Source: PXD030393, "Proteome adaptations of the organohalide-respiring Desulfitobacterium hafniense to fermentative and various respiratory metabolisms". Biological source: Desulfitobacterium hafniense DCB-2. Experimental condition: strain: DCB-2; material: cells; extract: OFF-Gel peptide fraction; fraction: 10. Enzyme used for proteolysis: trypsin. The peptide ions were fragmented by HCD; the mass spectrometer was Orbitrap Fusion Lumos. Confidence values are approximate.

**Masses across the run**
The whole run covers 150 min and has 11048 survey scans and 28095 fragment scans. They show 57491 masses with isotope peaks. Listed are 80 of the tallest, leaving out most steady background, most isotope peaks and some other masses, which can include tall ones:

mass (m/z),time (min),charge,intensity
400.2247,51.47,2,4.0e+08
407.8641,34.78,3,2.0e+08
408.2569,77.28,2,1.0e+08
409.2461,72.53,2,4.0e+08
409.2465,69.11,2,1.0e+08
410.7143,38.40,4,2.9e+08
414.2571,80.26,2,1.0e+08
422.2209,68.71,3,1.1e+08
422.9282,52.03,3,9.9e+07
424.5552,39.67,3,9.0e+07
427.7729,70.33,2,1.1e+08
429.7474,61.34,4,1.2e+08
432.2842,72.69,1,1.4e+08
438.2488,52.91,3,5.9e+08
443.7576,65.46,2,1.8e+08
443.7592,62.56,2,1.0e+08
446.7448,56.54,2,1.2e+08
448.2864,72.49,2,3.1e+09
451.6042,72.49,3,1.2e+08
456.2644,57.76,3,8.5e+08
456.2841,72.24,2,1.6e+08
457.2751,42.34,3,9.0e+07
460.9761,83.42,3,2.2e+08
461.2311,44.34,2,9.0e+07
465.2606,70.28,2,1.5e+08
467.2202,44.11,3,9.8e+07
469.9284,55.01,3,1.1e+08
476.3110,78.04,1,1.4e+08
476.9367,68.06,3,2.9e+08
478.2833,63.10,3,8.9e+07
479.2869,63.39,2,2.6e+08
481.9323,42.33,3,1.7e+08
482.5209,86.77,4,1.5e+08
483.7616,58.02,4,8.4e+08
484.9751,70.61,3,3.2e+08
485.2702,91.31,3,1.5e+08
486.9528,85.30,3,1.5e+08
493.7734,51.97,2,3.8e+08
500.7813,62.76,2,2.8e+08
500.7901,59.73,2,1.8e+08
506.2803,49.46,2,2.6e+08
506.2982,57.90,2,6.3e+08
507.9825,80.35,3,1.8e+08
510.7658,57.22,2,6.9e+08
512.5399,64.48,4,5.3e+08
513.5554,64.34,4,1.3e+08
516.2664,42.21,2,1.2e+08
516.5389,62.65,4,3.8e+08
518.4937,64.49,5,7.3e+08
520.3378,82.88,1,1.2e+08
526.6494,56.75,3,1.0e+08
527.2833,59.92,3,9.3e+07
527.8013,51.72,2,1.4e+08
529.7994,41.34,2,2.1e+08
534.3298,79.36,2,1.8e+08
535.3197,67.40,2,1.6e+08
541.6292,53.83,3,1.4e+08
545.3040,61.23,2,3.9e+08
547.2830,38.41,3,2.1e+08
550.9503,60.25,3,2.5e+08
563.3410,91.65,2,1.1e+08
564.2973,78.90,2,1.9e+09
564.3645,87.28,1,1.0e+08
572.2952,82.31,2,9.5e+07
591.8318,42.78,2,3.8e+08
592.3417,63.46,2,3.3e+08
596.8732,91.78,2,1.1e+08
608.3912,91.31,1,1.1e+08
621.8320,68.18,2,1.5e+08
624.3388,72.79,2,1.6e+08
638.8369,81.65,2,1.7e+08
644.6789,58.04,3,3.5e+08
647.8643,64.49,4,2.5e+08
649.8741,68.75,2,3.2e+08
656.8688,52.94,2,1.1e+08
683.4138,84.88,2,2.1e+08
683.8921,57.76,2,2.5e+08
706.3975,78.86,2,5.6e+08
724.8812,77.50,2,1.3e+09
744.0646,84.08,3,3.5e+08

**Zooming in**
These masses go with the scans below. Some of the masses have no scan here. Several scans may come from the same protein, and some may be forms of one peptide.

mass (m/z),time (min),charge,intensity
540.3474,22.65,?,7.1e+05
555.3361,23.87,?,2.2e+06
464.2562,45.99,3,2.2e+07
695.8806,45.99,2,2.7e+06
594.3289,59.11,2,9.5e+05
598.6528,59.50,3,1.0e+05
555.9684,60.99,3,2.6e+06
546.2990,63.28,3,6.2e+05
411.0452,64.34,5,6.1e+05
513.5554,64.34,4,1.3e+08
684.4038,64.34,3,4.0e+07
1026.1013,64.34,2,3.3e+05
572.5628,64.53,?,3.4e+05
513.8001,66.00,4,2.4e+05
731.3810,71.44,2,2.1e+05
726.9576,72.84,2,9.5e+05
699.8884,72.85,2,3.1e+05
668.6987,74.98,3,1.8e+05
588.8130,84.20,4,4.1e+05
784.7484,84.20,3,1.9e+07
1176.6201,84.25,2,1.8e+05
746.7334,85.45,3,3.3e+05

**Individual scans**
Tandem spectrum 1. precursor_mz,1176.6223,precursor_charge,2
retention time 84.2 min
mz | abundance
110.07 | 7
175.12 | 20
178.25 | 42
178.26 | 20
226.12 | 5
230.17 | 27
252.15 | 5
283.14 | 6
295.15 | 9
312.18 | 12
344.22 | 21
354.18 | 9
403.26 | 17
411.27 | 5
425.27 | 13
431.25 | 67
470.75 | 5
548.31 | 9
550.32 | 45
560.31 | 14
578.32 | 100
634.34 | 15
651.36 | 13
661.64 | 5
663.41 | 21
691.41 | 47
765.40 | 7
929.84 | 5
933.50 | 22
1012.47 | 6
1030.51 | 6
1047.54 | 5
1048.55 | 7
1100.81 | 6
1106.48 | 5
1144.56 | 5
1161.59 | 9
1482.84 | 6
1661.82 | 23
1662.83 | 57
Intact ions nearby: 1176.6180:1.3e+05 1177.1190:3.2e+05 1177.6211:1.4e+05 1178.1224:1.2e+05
Candidate: (+229.16)-NSFIPQQFNNPANPEIHR, 99%
Explained peaks: 110.07 Imm-H, 175.12 y1, 226.12 internal PQ, 230.17 whole tag, 283.14 internal NPA, 295.15 y2-NH3, 312.18 y2, 344.22 b1, 354.18 internal PQQ, 403.26 a2, 425.27 y3, 431.25 b2, 550.32 a3, 560.31 b3-H2O, 578.32 b3, 634.34 y5-NH3, 651.36 y5, 663.41 a4, 691.41 b4, 765.40 y6, 933.50 y8, 1047.54 y9, 1144.56 y10-NH3, 1161.59 y10, 1661.82 y14

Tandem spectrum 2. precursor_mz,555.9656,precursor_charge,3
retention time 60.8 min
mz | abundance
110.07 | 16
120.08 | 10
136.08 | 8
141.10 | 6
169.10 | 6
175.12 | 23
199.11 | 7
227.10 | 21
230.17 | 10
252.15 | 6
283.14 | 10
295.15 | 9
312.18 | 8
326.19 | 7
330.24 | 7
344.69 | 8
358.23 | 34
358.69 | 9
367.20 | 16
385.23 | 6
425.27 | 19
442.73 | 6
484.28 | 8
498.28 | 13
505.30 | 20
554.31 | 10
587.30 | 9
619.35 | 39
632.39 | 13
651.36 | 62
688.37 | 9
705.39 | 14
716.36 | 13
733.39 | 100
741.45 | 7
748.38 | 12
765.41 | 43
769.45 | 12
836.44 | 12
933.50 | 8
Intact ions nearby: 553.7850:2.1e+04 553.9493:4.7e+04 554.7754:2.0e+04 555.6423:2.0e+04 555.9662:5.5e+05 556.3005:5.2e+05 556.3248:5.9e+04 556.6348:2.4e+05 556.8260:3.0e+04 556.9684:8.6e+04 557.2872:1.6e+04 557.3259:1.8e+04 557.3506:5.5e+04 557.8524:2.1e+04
Compared with scan 1, this peptide measures about 686.36 Da lighter. Shared peaks include scan 1's y1, y2, y3, y5, y6 and y8.
Candidate: (+229.16)-QFNNPANPEIHR, 99%
Explained peaks: 110.07 Imm-H, 120.08 Imm-F, 141.10 internal PA-CO, 169.10 internal PA, 175.12 y1, 199.11 internal PE-CO, 227.10 internal PE, 230.17 whole tag, 283.14 internal NPA, 295.15 y2-NH3, 312.18 y2, 326.19 y5 2+, 330.24 a1, 358.23 b1, 425.27 y3, 505.30 b2, 554.31 y4, 619.35 b3, 651.36 y5, 705.39 a4, 716.36 b4-NH3, 733.39 b4, 748.38 y6-NH3, 765.41 y6, 836.44 y7, 933.50 y8

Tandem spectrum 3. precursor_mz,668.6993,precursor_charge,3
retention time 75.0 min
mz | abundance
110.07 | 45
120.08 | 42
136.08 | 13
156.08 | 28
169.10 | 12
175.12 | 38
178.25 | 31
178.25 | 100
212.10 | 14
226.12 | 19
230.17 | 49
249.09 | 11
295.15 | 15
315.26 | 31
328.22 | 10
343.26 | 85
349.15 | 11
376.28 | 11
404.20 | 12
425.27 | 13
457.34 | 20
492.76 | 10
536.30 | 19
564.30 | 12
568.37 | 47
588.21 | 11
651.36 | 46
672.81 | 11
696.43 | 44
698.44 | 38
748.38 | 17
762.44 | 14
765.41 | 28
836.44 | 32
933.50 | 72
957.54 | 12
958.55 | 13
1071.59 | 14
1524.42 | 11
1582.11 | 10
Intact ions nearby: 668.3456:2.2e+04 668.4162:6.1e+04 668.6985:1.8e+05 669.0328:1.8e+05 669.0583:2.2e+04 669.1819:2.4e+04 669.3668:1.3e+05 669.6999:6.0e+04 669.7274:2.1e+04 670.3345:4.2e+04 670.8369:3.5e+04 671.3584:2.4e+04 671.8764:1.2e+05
Relative to scan 2, the neutral mass is about 338.20 Da heavier. Recurring here: scan 2's y1, y3, y5, y6, y7 and y8. Shifted by that mass: that scan's b1 to 696.43 (b4 here), b3 to 957.54 (b6 here), b4 to 1071.59 (b7 here).
Candidate: (+229.16)-IPQQFNNPANPEIHR, 99%
Explained peaks: 110.07 Imm-H, 120.08 Imm-F, 169.10 internal PA, 175.12 y1, 212.10 internal NP, 226.12 internal PQ, 230.17 whole tag, 295.15 y2-NH3, 315.26 a1, 343.26 b1, 404.20 internal QQF, 425.27 y3, 536.30 y4-H2O, 568.37 b3, 651.36 y5, 696.43 b4, 748.38 y6-NH3, 765.41 y6, 836.44 y7, 933.50 y8, 957.54 b6, 958.55 b6 isotope, 1071.59 b7

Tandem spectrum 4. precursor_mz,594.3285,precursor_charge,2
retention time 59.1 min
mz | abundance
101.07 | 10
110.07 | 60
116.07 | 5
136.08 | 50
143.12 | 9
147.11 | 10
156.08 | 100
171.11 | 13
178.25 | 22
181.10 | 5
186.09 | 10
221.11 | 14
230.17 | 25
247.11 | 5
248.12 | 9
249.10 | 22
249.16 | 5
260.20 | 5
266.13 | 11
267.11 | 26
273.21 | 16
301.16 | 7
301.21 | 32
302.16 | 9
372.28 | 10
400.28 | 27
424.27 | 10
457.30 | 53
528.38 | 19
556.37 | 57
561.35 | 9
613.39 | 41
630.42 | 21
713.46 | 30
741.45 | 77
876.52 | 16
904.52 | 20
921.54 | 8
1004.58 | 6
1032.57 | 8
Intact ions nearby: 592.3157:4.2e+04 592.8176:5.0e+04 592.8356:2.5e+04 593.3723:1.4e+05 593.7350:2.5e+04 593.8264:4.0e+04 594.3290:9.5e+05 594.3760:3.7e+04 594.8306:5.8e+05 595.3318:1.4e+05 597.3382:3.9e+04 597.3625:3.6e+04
Candidate: (+229.16)-AVGVGQYQH, 99%
Explained peaks: 101.07 Imm-Q, 110.07 Imm-H, 136.08 Imm-Y, 156.08 y1, 186.09 internal GQ, 230.17 whole tag, 266.13 y2-H2O, 267.11 y2-NH3, 273.21 a1, 301.21 b1, 372.28 a2, 400.28 b2, 457.30 b3, 528.38 a4, 556.37 b4, 613.39 b5, 713.46 a6, 741.45 b6, 876.52 a7, 904.52 b7, 1004.58 a8, 1032.57 b8

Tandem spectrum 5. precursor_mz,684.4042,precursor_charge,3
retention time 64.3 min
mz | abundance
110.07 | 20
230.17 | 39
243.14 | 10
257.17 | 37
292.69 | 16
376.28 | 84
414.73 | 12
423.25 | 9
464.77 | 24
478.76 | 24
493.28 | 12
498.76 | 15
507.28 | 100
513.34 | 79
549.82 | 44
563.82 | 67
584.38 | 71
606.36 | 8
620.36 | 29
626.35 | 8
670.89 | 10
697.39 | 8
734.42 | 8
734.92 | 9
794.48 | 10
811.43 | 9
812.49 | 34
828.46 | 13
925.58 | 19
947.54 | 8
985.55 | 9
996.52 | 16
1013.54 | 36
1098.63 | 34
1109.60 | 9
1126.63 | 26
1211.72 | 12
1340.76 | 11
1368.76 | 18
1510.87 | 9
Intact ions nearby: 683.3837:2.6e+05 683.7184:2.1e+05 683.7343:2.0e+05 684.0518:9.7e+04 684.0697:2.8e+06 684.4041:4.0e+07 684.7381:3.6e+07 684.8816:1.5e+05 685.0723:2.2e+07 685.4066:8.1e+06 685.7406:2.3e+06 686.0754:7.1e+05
Candidate: (+229.16)-RQEANQGLIEVAHK(+229.16), 99%
Explained peaks: 110.07 Imm-H, 230.17 whole tag, 243.14 internal IE, 257.17 y2 2+, 292.69 y3 2+, 376.28 y1, 414.73 b5 2+, 478.76 b6 2+, 498.76 b7-NH3 2+, 507.28 b7 2+, 513.34 y2, 563.82 b8 2+, 584.38 y3, 620.36 b9 2+, 626.35 b3-NH3, 697.39 b4-NH3, 734.42 b11 2+, 734.92 b11 2+ isotope, 794.48 y5-H2O, 811.43 b5-NH3, 812.49 y5, 828.46 b5, 925.58 y6, 985.55 a7, 996.52 b7-NH3, 1013.54 b7, 1098.63 a8, 1109.60 b8-NH3, 1126.63 b8, 1340.76 a10, 1368.76 b10

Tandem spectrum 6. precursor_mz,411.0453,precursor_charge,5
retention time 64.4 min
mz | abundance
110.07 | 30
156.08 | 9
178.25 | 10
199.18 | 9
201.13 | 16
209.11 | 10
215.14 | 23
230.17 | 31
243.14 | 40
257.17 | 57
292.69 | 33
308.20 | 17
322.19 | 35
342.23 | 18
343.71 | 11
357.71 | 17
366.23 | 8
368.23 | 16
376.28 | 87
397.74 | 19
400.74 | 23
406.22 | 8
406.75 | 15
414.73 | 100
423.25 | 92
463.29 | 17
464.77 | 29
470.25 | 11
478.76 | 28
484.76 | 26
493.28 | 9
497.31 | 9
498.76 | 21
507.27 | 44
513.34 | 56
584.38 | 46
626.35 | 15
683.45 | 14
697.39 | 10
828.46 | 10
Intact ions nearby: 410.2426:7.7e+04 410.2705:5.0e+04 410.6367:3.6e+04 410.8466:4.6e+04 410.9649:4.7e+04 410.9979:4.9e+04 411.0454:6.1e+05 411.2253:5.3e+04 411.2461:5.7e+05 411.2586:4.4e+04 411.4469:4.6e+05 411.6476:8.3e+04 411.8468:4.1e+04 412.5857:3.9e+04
The same neutral mass as scan 5, in a different charge state and at about the same time. Shared peaks include that scan's b5 2+, b6 2+, b7 2+, y1, y2, y2 2+, y3 and y3 2+.
Candidate: (+229.16)-RQEANQGLIEVAHK(+229.16), 99%
Explained peaks: 110.07 Imm-H, 209.11 internal AH, 215.14 internal IE-CO, 230.17 whole tag, 243.14 internal IE, 257.17 y2 2+, 292.69 y3 2+, 322.19 b3 2+, 342.23 y4 2+, 357.71 b4 2+, 376.28 y1, 397.74 y5-H2O 2+, 406.22 b5-NH3 2+, 406.75 y5 2+, 414.73 b5 2+, 463.29 y6 2+, 470.25 b6-NH3 2+, 478.76 b6 2+, 497.31 b2-NH3, 498.76 b7-NH3 2+, 507.27 b7 2+, 513.34 y2, 584.38 y3, 626.35 b3-NH3, 683.45 y4, 697.39 b4-NH3, 828.46 b5

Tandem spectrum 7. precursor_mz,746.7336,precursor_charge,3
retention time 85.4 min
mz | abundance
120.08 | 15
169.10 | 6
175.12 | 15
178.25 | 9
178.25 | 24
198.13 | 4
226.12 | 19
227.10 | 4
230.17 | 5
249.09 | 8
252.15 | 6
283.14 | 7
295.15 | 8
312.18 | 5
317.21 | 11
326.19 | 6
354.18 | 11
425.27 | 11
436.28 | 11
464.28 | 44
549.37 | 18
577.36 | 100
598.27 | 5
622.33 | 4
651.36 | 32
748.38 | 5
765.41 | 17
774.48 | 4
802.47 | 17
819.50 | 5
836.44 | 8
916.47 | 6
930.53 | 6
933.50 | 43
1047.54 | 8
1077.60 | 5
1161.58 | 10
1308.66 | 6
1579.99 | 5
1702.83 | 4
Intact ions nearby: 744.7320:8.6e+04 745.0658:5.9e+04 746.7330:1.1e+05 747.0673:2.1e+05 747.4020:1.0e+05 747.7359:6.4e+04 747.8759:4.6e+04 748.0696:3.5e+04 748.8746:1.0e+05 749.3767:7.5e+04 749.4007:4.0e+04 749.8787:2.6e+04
Against scan 1, the neutral mass is about 114.05 Da lighter. Recurring here: that scan's y1, y2, y3, y5, y6, y8, y9 and y10. Shifted by that mass: scan 1's b2 to 317.21 (b1 here), b3 to 464.28 (b2 here), b4 to 577.36 (b3 here).
Candidate: (+229.16)-SFIPQQFNNPANPEIHR, 99%
Explained peaks: 120.08 Imm-F, 169.10 internal PA, 175.12 y1, 198.13 internal PQ-CO, 226.12 internal PQ, 227.10 internal PE, 230.17 whole tag, 283.14 internal NPA, 295.15 y2-NH3, 312.18 y2, 317.21 b1, 326.19 y5 2+, 354.18 internal PQQ, 425.27 y3, 436.28 a2, 464.28 b2, 549.37 a3, 577.36 b3, 622.33 internal PANPEI, 651.36 y5, 748.38 y6-NH3, 765.41 y6, 774.48 a5, 802.47 b5, 836.44 y7, 916.47 y8-NH3, 930.53 b6, 933.50 y8, 1047.54 y9, 1077.60 b7, 1161.58 y10, 1308.66 y11

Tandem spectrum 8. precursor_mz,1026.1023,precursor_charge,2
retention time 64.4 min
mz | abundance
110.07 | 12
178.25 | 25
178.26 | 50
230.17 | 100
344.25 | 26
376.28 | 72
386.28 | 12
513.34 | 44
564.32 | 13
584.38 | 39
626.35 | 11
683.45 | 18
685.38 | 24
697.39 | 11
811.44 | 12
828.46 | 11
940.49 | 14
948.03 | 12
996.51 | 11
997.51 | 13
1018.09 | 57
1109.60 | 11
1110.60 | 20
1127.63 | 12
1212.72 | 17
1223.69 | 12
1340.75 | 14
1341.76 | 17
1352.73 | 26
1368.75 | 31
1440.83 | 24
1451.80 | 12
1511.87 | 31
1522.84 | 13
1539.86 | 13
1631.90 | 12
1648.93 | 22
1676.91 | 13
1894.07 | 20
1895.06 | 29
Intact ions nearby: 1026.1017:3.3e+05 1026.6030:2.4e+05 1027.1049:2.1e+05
The same neutral mass as scan 6, at another charge and at about the same time. Shared peaks include scan 6's b5, y1, y2, y3 and y4.
Candidate: (+229.16)-RQEANQGLIEVAHK(+229.16), 90%
Explained peaks: 110.07 Imm-H, 230.17 whole tag, 376.28 y1, 386.28 b1, 513.34 y2, 584.38 y3, 626.35 b3-NH3, 683.45 y4, 697.39 b4-NH3, 811.44 b5-NH3, 828.46 b5, 996.51 b7-NH3, 997.51 b7-NH3 isotope, 1109.60 b8-NH3, 1340.75 a10, 1341.76 a10 isotope, 1368.75 b10

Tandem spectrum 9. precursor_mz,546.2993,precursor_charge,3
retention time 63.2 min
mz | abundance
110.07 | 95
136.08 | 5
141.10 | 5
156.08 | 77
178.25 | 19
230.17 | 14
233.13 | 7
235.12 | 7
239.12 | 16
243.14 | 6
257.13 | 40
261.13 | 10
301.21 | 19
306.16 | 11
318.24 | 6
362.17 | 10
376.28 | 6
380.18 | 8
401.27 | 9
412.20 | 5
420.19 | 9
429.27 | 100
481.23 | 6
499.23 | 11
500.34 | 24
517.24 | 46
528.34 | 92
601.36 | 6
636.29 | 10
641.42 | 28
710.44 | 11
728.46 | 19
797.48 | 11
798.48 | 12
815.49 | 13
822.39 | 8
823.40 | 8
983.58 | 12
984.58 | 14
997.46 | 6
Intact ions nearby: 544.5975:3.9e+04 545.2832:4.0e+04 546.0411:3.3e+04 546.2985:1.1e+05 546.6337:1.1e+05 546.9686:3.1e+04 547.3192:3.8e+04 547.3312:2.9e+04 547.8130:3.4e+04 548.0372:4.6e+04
Candidate: (+229.16)-AQVLSSPAHPYTH, 99%
Explained peaks: 110.07 Imm-H, 136.08 Imm-Y, 156.08 y1, 230.17 whole tag, 233.13 internal PY-CO, 235.12 internal HP, 239.12 y2-H2O, 257.13 y2, 261.13 internal PY, 301.21 b1, 306.16 internal PAH, 362.17 internal PYT, 401.27 a2, 420.19 y3, 429.27 b2, 499.23 y4-H2O, 500.34 a3, 517.24 y4, 528.34 b3, 636.29 y5-H2O, 641.42 b4, 710.44 b5-H2O, 728.46 b5, 797.48 b6-H2O, 798.48 b6-H2O isotope, 815.49 b6, 822.39 y7, 823.40 y7 isotope, 983.58 b8, 984.58 b8 isotope

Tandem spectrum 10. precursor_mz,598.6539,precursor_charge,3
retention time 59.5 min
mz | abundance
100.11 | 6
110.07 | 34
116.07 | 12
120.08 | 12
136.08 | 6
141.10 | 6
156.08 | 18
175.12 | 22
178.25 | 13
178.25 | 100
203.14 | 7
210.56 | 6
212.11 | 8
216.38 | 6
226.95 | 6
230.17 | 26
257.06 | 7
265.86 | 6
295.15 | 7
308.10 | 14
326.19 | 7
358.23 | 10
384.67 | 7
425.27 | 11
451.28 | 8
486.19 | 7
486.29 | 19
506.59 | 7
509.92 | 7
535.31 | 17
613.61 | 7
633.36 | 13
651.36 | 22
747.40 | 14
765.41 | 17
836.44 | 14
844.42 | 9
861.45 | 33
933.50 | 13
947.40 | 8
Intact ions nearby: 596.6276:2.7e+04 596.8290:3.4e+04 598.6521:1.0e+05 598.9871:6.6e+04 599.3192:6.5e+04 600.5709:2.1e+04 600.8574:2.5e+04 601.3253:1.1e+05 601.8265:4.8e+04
Compared with scan 2, this peptide measures about 128.06 Da heavier. Shared peaks include scan 2's b1, y1, y3, y5, y5 2+, y6, y7 and y8. Moved by the same mass: scan 2's b2 to 633.36 (b3 here), b3 to 747.40 (b4 here), b4 to 861.45 (b5 here).
Candidate: (+229.16)-QQFNNPANPEIHR, 99%
Explained peaks: 110.07 Imm-H, 120.08 Imm-F, 175.12 y1, 212.11 internal NP, 230.17 whole tag, 295.15 y2-NH3, 326.19 y5 2+, 358.23 b1, 425.27 y3, 486.29 b2, 633.36 b3, 651.36 y5, 747.40 b4, 765.41 y6, 836.44 y7, 844.42 b5-NH3, 861.45 b5, 933.50 y8

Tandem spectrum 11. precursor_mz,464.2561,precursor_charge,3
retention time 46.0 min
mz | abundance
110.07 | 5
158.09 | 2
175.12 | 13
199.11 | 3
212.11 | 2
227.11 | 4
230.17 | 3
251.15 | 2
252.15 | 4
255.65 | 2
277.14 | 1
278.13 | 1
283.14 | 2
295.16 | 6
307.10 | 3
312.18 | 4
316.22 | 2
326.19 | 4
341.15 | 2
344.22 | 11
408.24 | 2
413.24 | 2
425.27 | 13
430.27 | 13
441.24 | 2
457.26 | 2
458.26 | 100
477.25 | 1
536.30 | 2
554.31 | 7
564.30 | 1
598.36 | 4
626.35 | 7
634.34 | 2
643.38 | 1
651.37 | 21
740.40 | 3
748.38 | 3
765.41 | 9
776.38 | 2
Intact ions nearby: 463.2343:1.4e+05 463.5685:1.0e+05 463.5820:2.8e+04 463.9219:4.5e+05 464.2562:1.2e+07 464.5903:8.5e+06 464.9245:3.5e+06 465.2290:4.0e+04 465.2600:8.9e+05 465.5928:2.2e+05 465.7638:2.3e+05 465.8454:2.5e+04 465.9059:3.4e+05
Compared with scan 2, this peptide measures about 275.13 Da lighter. The peaks in common include that scan's y1, y2, y3, y4, y5, y5 2+ and y6. Moved by the same mass: that scan's b3 to 344.22 (b1 here), b4 to 458.26 (b2 here).
Candidate: (+229.16)-NNPANPEIHR, 99%
Explained peaks: 110.07 Imm-H, 158.09 y1-NH3, 175.12 y1, 199.11 internal PE-CO, 212.11 internal NP, 227.11 internal PE, 230.17 whole tag, 251.15 internal IH, 283.14 internal NPA, 295.16 y2-NH3, 312.18 y2, 316.22 a1, 326.19 y5 2+, 341.15 internal NPE, 344.22 b1, 408.24 y3-NH3, 425.27 y3, 430.27 a2, 441.24 b2-NH3, 458.26 b2, 477.25 internal PEIH, 536.30 y4-H2O, 554.31 y4, 598.36 a4, 626.35 b4, 634.34 y5-NH3, 651.37 y5, 740.40 b5, 748.38 y6-NH3, 765.41 y6

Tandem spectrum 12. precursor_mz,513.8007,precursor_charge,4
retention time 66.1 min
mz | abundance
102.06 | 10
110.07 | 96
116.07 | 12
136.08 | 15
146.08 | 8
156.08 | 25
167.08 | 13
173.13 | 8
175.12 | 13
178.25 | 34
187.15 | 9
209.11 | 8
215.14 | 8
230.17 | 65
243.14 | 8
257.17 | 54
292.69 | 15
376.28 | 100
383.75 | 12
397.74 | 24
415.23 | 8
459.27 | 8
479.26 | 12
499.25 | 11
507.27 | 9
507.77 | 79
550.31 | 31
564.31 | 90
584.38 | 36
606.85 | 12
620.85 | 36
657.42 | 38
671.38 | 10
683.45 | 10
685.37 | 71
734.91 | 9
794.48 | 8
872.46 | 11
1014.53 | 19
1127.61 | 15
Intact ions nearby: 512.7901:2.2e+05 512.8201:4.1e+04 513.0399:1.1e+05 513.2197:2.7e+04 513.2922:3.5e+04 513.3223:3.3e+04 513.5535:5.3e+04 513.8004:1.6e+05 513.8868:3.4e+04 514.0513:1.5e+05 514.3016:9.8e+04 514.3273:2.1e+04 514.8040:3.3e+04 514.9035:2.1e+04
Relative to scan 5, this peptide measures about 0.98 Da heavier. Shared peaks include that scan's y1, y2 2+, y3 and y3 2+. Shifted by that mass, divided by the ion's charge: that scan's b5 2+ to 415.23, b6 2+ to 479.26, b7 to 1014.53, b7 2+ to 507.77, b8 to 1127.61.
Candidate: (+229.16)-RQ(+0.98)EANQGLIEVAHK(+229.16), 50%; or (+229.16)-RQEAN(+0.98)QGLIEVAHK(+229.16), 40%
The fragments leave the site open.
Explained peaks for the first candidate: 102.06 Imm-E, 110.07 Imm-H, 209.11 internal AH, 215.14 internal IE-CO, 230.17 whole tag, 243.14 internal IE, 257.17 y2 2+, 292.69 y3 2+, 376.28 y1, 397.74 y5-H2O 2+, 415.23 b5 2+, 479.26 b6 2+, 499.25 b7-NH3 2+, 507.77 b7 2+, 564.31 b8 2+, 584.38 y3, 620.85 b9 2+, 683.45 y4, 685.37 b10 2+, 734.91 b11 2+, 794.48 y5-H2O, 1014.53 b7, 1127.61 b8

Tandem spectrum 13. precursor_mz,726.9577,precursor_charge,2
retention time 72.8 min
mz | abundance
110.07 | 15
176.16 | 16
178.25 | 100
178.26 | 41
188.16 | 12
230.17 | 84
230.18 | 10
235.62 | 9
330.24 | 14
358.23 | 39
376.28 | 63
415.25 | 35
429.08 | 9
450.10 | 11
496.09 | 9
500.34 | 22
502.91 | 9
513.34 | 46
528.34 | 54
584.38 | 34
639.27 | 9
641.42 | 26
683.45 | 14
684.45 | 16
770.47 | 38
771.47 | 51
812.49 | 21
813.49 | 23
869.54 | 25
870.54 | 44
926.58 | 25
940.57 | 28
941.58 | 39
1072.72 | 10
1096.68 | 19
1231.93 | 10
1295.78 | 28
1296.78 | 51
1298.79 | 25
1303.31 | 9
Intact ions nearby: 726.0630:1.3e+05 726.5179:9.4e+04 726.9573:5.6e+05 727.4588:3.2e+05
Relative to scan 8, this peptide measures about 598.29 Da lighter. Shared peaks include scan 8's y1, y2, y3 and y4. Moved by the same mass: that scan's b10 to 770.47 (b5 here).
Candidate: (+229.16)-QGLIEVAHK(+229.16), 99%
Explained peaks: 110.07 Imm-H, 230.17 whole tag, 330.24 a1, 358.23 b1, 376.28 y1, 415.25 b2, 500.34 a3, 513.34 y2, 528.34 b3, 584.38 y3, 641.42 b4, 683.45 y4, 770.47 b5, 812.49 y5, 869.54 b6, 940.57 b7

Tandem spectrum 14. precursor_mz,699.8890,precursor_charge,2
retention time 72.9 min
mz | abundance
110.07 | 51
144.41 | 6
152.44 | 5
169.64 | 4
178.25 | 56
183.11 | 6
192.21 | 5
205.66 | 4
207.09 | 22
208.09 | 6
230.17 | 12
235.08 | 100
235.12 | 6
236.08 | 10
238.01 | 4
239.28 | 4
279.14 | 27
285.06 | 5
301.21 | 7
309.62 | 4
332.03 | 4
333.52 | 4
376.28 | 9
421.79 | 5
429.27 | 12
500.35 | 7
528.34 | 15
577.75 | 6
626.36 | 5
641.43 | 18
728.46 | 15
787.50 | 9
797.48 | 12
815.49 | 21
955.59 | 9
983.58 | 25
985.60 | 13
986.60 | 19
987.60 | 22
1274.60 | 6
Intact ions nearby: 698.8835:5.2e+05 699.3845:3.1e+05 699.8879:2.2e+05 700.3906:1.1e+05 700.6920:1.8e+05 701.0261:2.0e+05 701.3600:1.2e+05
Compared with scan 9, the neutral mass is about 238.11 Da lighter. The peaks in common include that scan's b1, b2, b3, b4, b5, b6 and b8. Moved by the same mass: scan 9's y4 to 279.14 (y2 here).
Candidate: (+229.16)-AQVLSSPAHPY, 99%
Explained peaks: 110.07 Imm-H, 230.17 whole tag, 279.14 y2, 301.21 b1, 429.27 b2, 500.35 a3, 528.34 b3, 641.43 b4, 728.46 b5, 787.50 a6, 797.48 b6-H2O, 815.49 b6, 955.59 a8, 983.58 b8

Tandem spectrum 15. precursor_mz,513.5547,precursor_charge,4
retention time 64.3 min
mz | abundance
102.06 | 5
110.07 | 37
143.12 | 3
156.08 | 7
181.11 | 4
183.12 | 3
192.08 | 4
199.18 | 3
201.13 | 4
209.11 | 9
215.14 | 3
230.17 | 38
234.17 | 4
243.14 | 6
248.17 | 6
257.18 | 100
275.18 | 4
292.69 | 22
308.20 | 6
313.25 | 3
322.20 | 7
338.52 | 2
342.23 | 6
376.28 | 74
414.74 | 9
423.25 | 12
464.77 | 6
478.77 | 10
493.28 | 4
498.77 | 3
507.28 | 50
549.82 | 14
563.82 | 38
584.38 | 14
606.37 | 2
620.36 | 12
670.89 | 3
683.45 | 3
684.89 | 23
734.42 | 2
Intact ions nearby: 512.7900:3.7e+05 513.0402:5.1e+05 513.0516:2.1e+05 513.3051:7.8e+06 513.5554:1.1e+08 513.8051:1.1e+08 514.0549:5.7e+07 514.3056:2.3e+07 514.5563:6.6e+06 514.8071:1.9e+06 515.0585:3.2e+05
The same neutral mass as scan 8, in a different charge state and at about the same time. Recurring here: scan 8's y1, y3 and y4.
Candidate: (+229.16)-RQEANQGLIEVAHK(+229.16), 99%
Explained peaks: 102.06 Imm-E, 110.07 Imm-H, 181.11 internal AH-CO, 209.11 internal AH, 215.14 internal IE-CO, 230.17 whole tag, 243.14 internal IE, 257.18 y2 2+, 292.69 y3 2+, 322.20 b3 2+, 342.23 y4 2+, 376.28 y1, 414.74 b5 2+, 478.77 b6 2+, 498.77 b7-NH3 2+, 507.28 b7 2+, 563.82 b8 2+, 584.38 y3, 620.36 b9 2+, 683.45 y4, 684.89 b10 2+, 734.42 b11 2+

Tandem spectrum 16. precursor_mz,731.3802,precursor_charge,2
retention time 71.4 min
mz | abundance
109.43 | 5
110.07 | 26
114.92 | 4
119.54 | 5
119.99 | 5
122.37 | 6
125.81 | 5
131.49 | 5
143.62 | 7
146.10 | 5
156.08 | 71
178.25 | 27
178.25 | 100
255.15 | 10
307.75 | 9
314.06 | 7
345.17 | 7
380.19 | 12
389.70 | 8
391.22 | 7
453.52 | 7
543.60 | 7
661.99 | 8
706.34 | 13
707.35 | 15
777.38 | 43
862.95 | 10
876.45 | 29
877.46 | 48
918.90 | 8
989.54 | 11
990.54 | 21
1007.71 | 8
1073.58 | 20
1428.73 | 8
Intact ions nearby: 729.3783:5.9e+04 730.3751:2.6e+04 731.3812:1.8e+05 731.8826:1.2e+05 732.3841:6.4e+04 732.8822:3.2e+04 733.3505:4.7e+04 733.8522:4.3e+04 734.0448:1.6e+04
Candidate: (+229.16)-GC(+57.02)ASTAVIM(+15.99)AVH, 99%
Explained peaks: 110.07 Imm-H, 156.08 y1, 255.15 y2, 706.34 b5, 777.38 b6, 876.45 b7, 989.54 b8

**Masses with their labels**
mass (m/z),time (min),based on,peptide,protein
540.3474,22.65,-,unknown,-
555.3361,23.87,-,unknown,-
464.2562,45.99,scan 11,(+229.16)-NNPANPEIHR,cysteine synthase (B8G0Z3)
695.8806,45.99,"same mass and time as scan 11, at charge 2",(+229.16)-NNPANPEIHR,cysteine synthase (B8G0Z3)
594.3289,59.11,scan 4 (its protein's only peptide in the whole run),(+229.16)-AVGVGQYQH,RNA binding S1 domain protein (B8G2C6) (rests on one peptide)
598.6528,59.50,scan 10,(+229.16)-QQFNNPANPEIHR,cysteine synthase (B8G0Z3)
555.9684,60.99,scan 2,(+229.16)-QFNNPANPEIHR,cysteine synthase (B8G0Z3)
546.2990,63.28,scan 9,(+229.16)-AQVLSSPAHPYTH,"Oligopeptide/dipeptide ABC transporter, ATPase subunit (B8G1N2)"
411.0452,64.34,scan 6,(+229.16)-RQEANQGLIEVAHK(+229.16),Cobalamin (Vitamin B12) biosynthesis CbiX protein (B8G240)
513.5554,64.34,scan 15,(+229.16)-RQEANQGLIEVAHK(+229.16),Cobalamin (Vitamin B12) biosynthesis CbiX protein (B8G240)
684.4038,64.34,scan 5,(+229.16)-RQEANQGLIEVAHK(+229.16),Cobalamin (Vitamin B12) biosynthesis CbiX protein (B8G240)
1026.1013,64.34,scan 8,(+229.16)-RQEANQGLIEVAHK(+229.16),Cobalamin (Vitamin B12) biosynthesis CbiX protein (B8G240)
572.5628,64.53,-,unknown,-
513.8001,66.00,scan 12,(+229.16)-RQ(+0.98)EANQGLIEVAHK(+229.16) (site uncertain),Cobalamin (Vitamin B12) biosynthesis CbiX protein (B8G240)
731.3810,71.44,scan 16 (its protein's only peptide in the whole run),(+229.16)-GC(+57.02)ASTAVIM(+15.99)AVH,Acyl-CoA dehydrogenase domain protein (B8FXG9) (rests on one peptide)
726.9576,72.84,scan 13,(+229.16)-QGLIEVAHK(+229.16),Cobalamin (Vitamin B12) biosynthesis CbiX protein (B8G240)
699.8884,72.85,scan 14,(+229.16)-AQVLSSPAHPY,"Oligopeptide/dipeptide ABC transporter, ATPase subunit (B8G1N2)"
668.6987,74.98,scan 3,(+229.16)-IPQQFNNPANPEIHR,cysteine synthase (B8G0Z3)
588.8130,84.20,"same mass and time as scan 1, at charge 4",(+229.16)-NSFIPQQFNNPANPEIHR,cysteine synthase (B8G0Z3)
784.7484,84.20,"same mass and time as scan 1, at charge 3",(+229.16)-NSFIPQQFNNPANPEIHR,cysteine synthase (B8G0Z3)
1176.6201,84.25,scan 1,(+229.16)-NSFIPQQFNNPANPEIHR,cysteine synthase (B8G0Z3)
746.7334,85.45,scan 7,(+229.16)-SFIPQQFNNPANPEIHR,cysteine synthase (B8G0Z3)

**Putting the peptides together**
- Scans 1, 2, 3, 7, 10 and 11: 6 peptides of cysteine synthase (Dhaf_1149, B8G0Z3). These scans cover residues 141-158 of its 311 residues.
- Scans 5, 6, 8, 12, 13 and 15: 2 peptides of Cobalamin (Vitamin B12) biosynthesis CbiX protein (Dhaf_1302, B8G240). These scans cover residues 14-27 of its 122 residues.
- Scans 9 and 14: 2 peptides of Oligopeptide/dipeptide ABC transporter, ATPase subunit (Dhaf_0338, B8G1N2). These scans cover residues 233-245 of its 313 residues.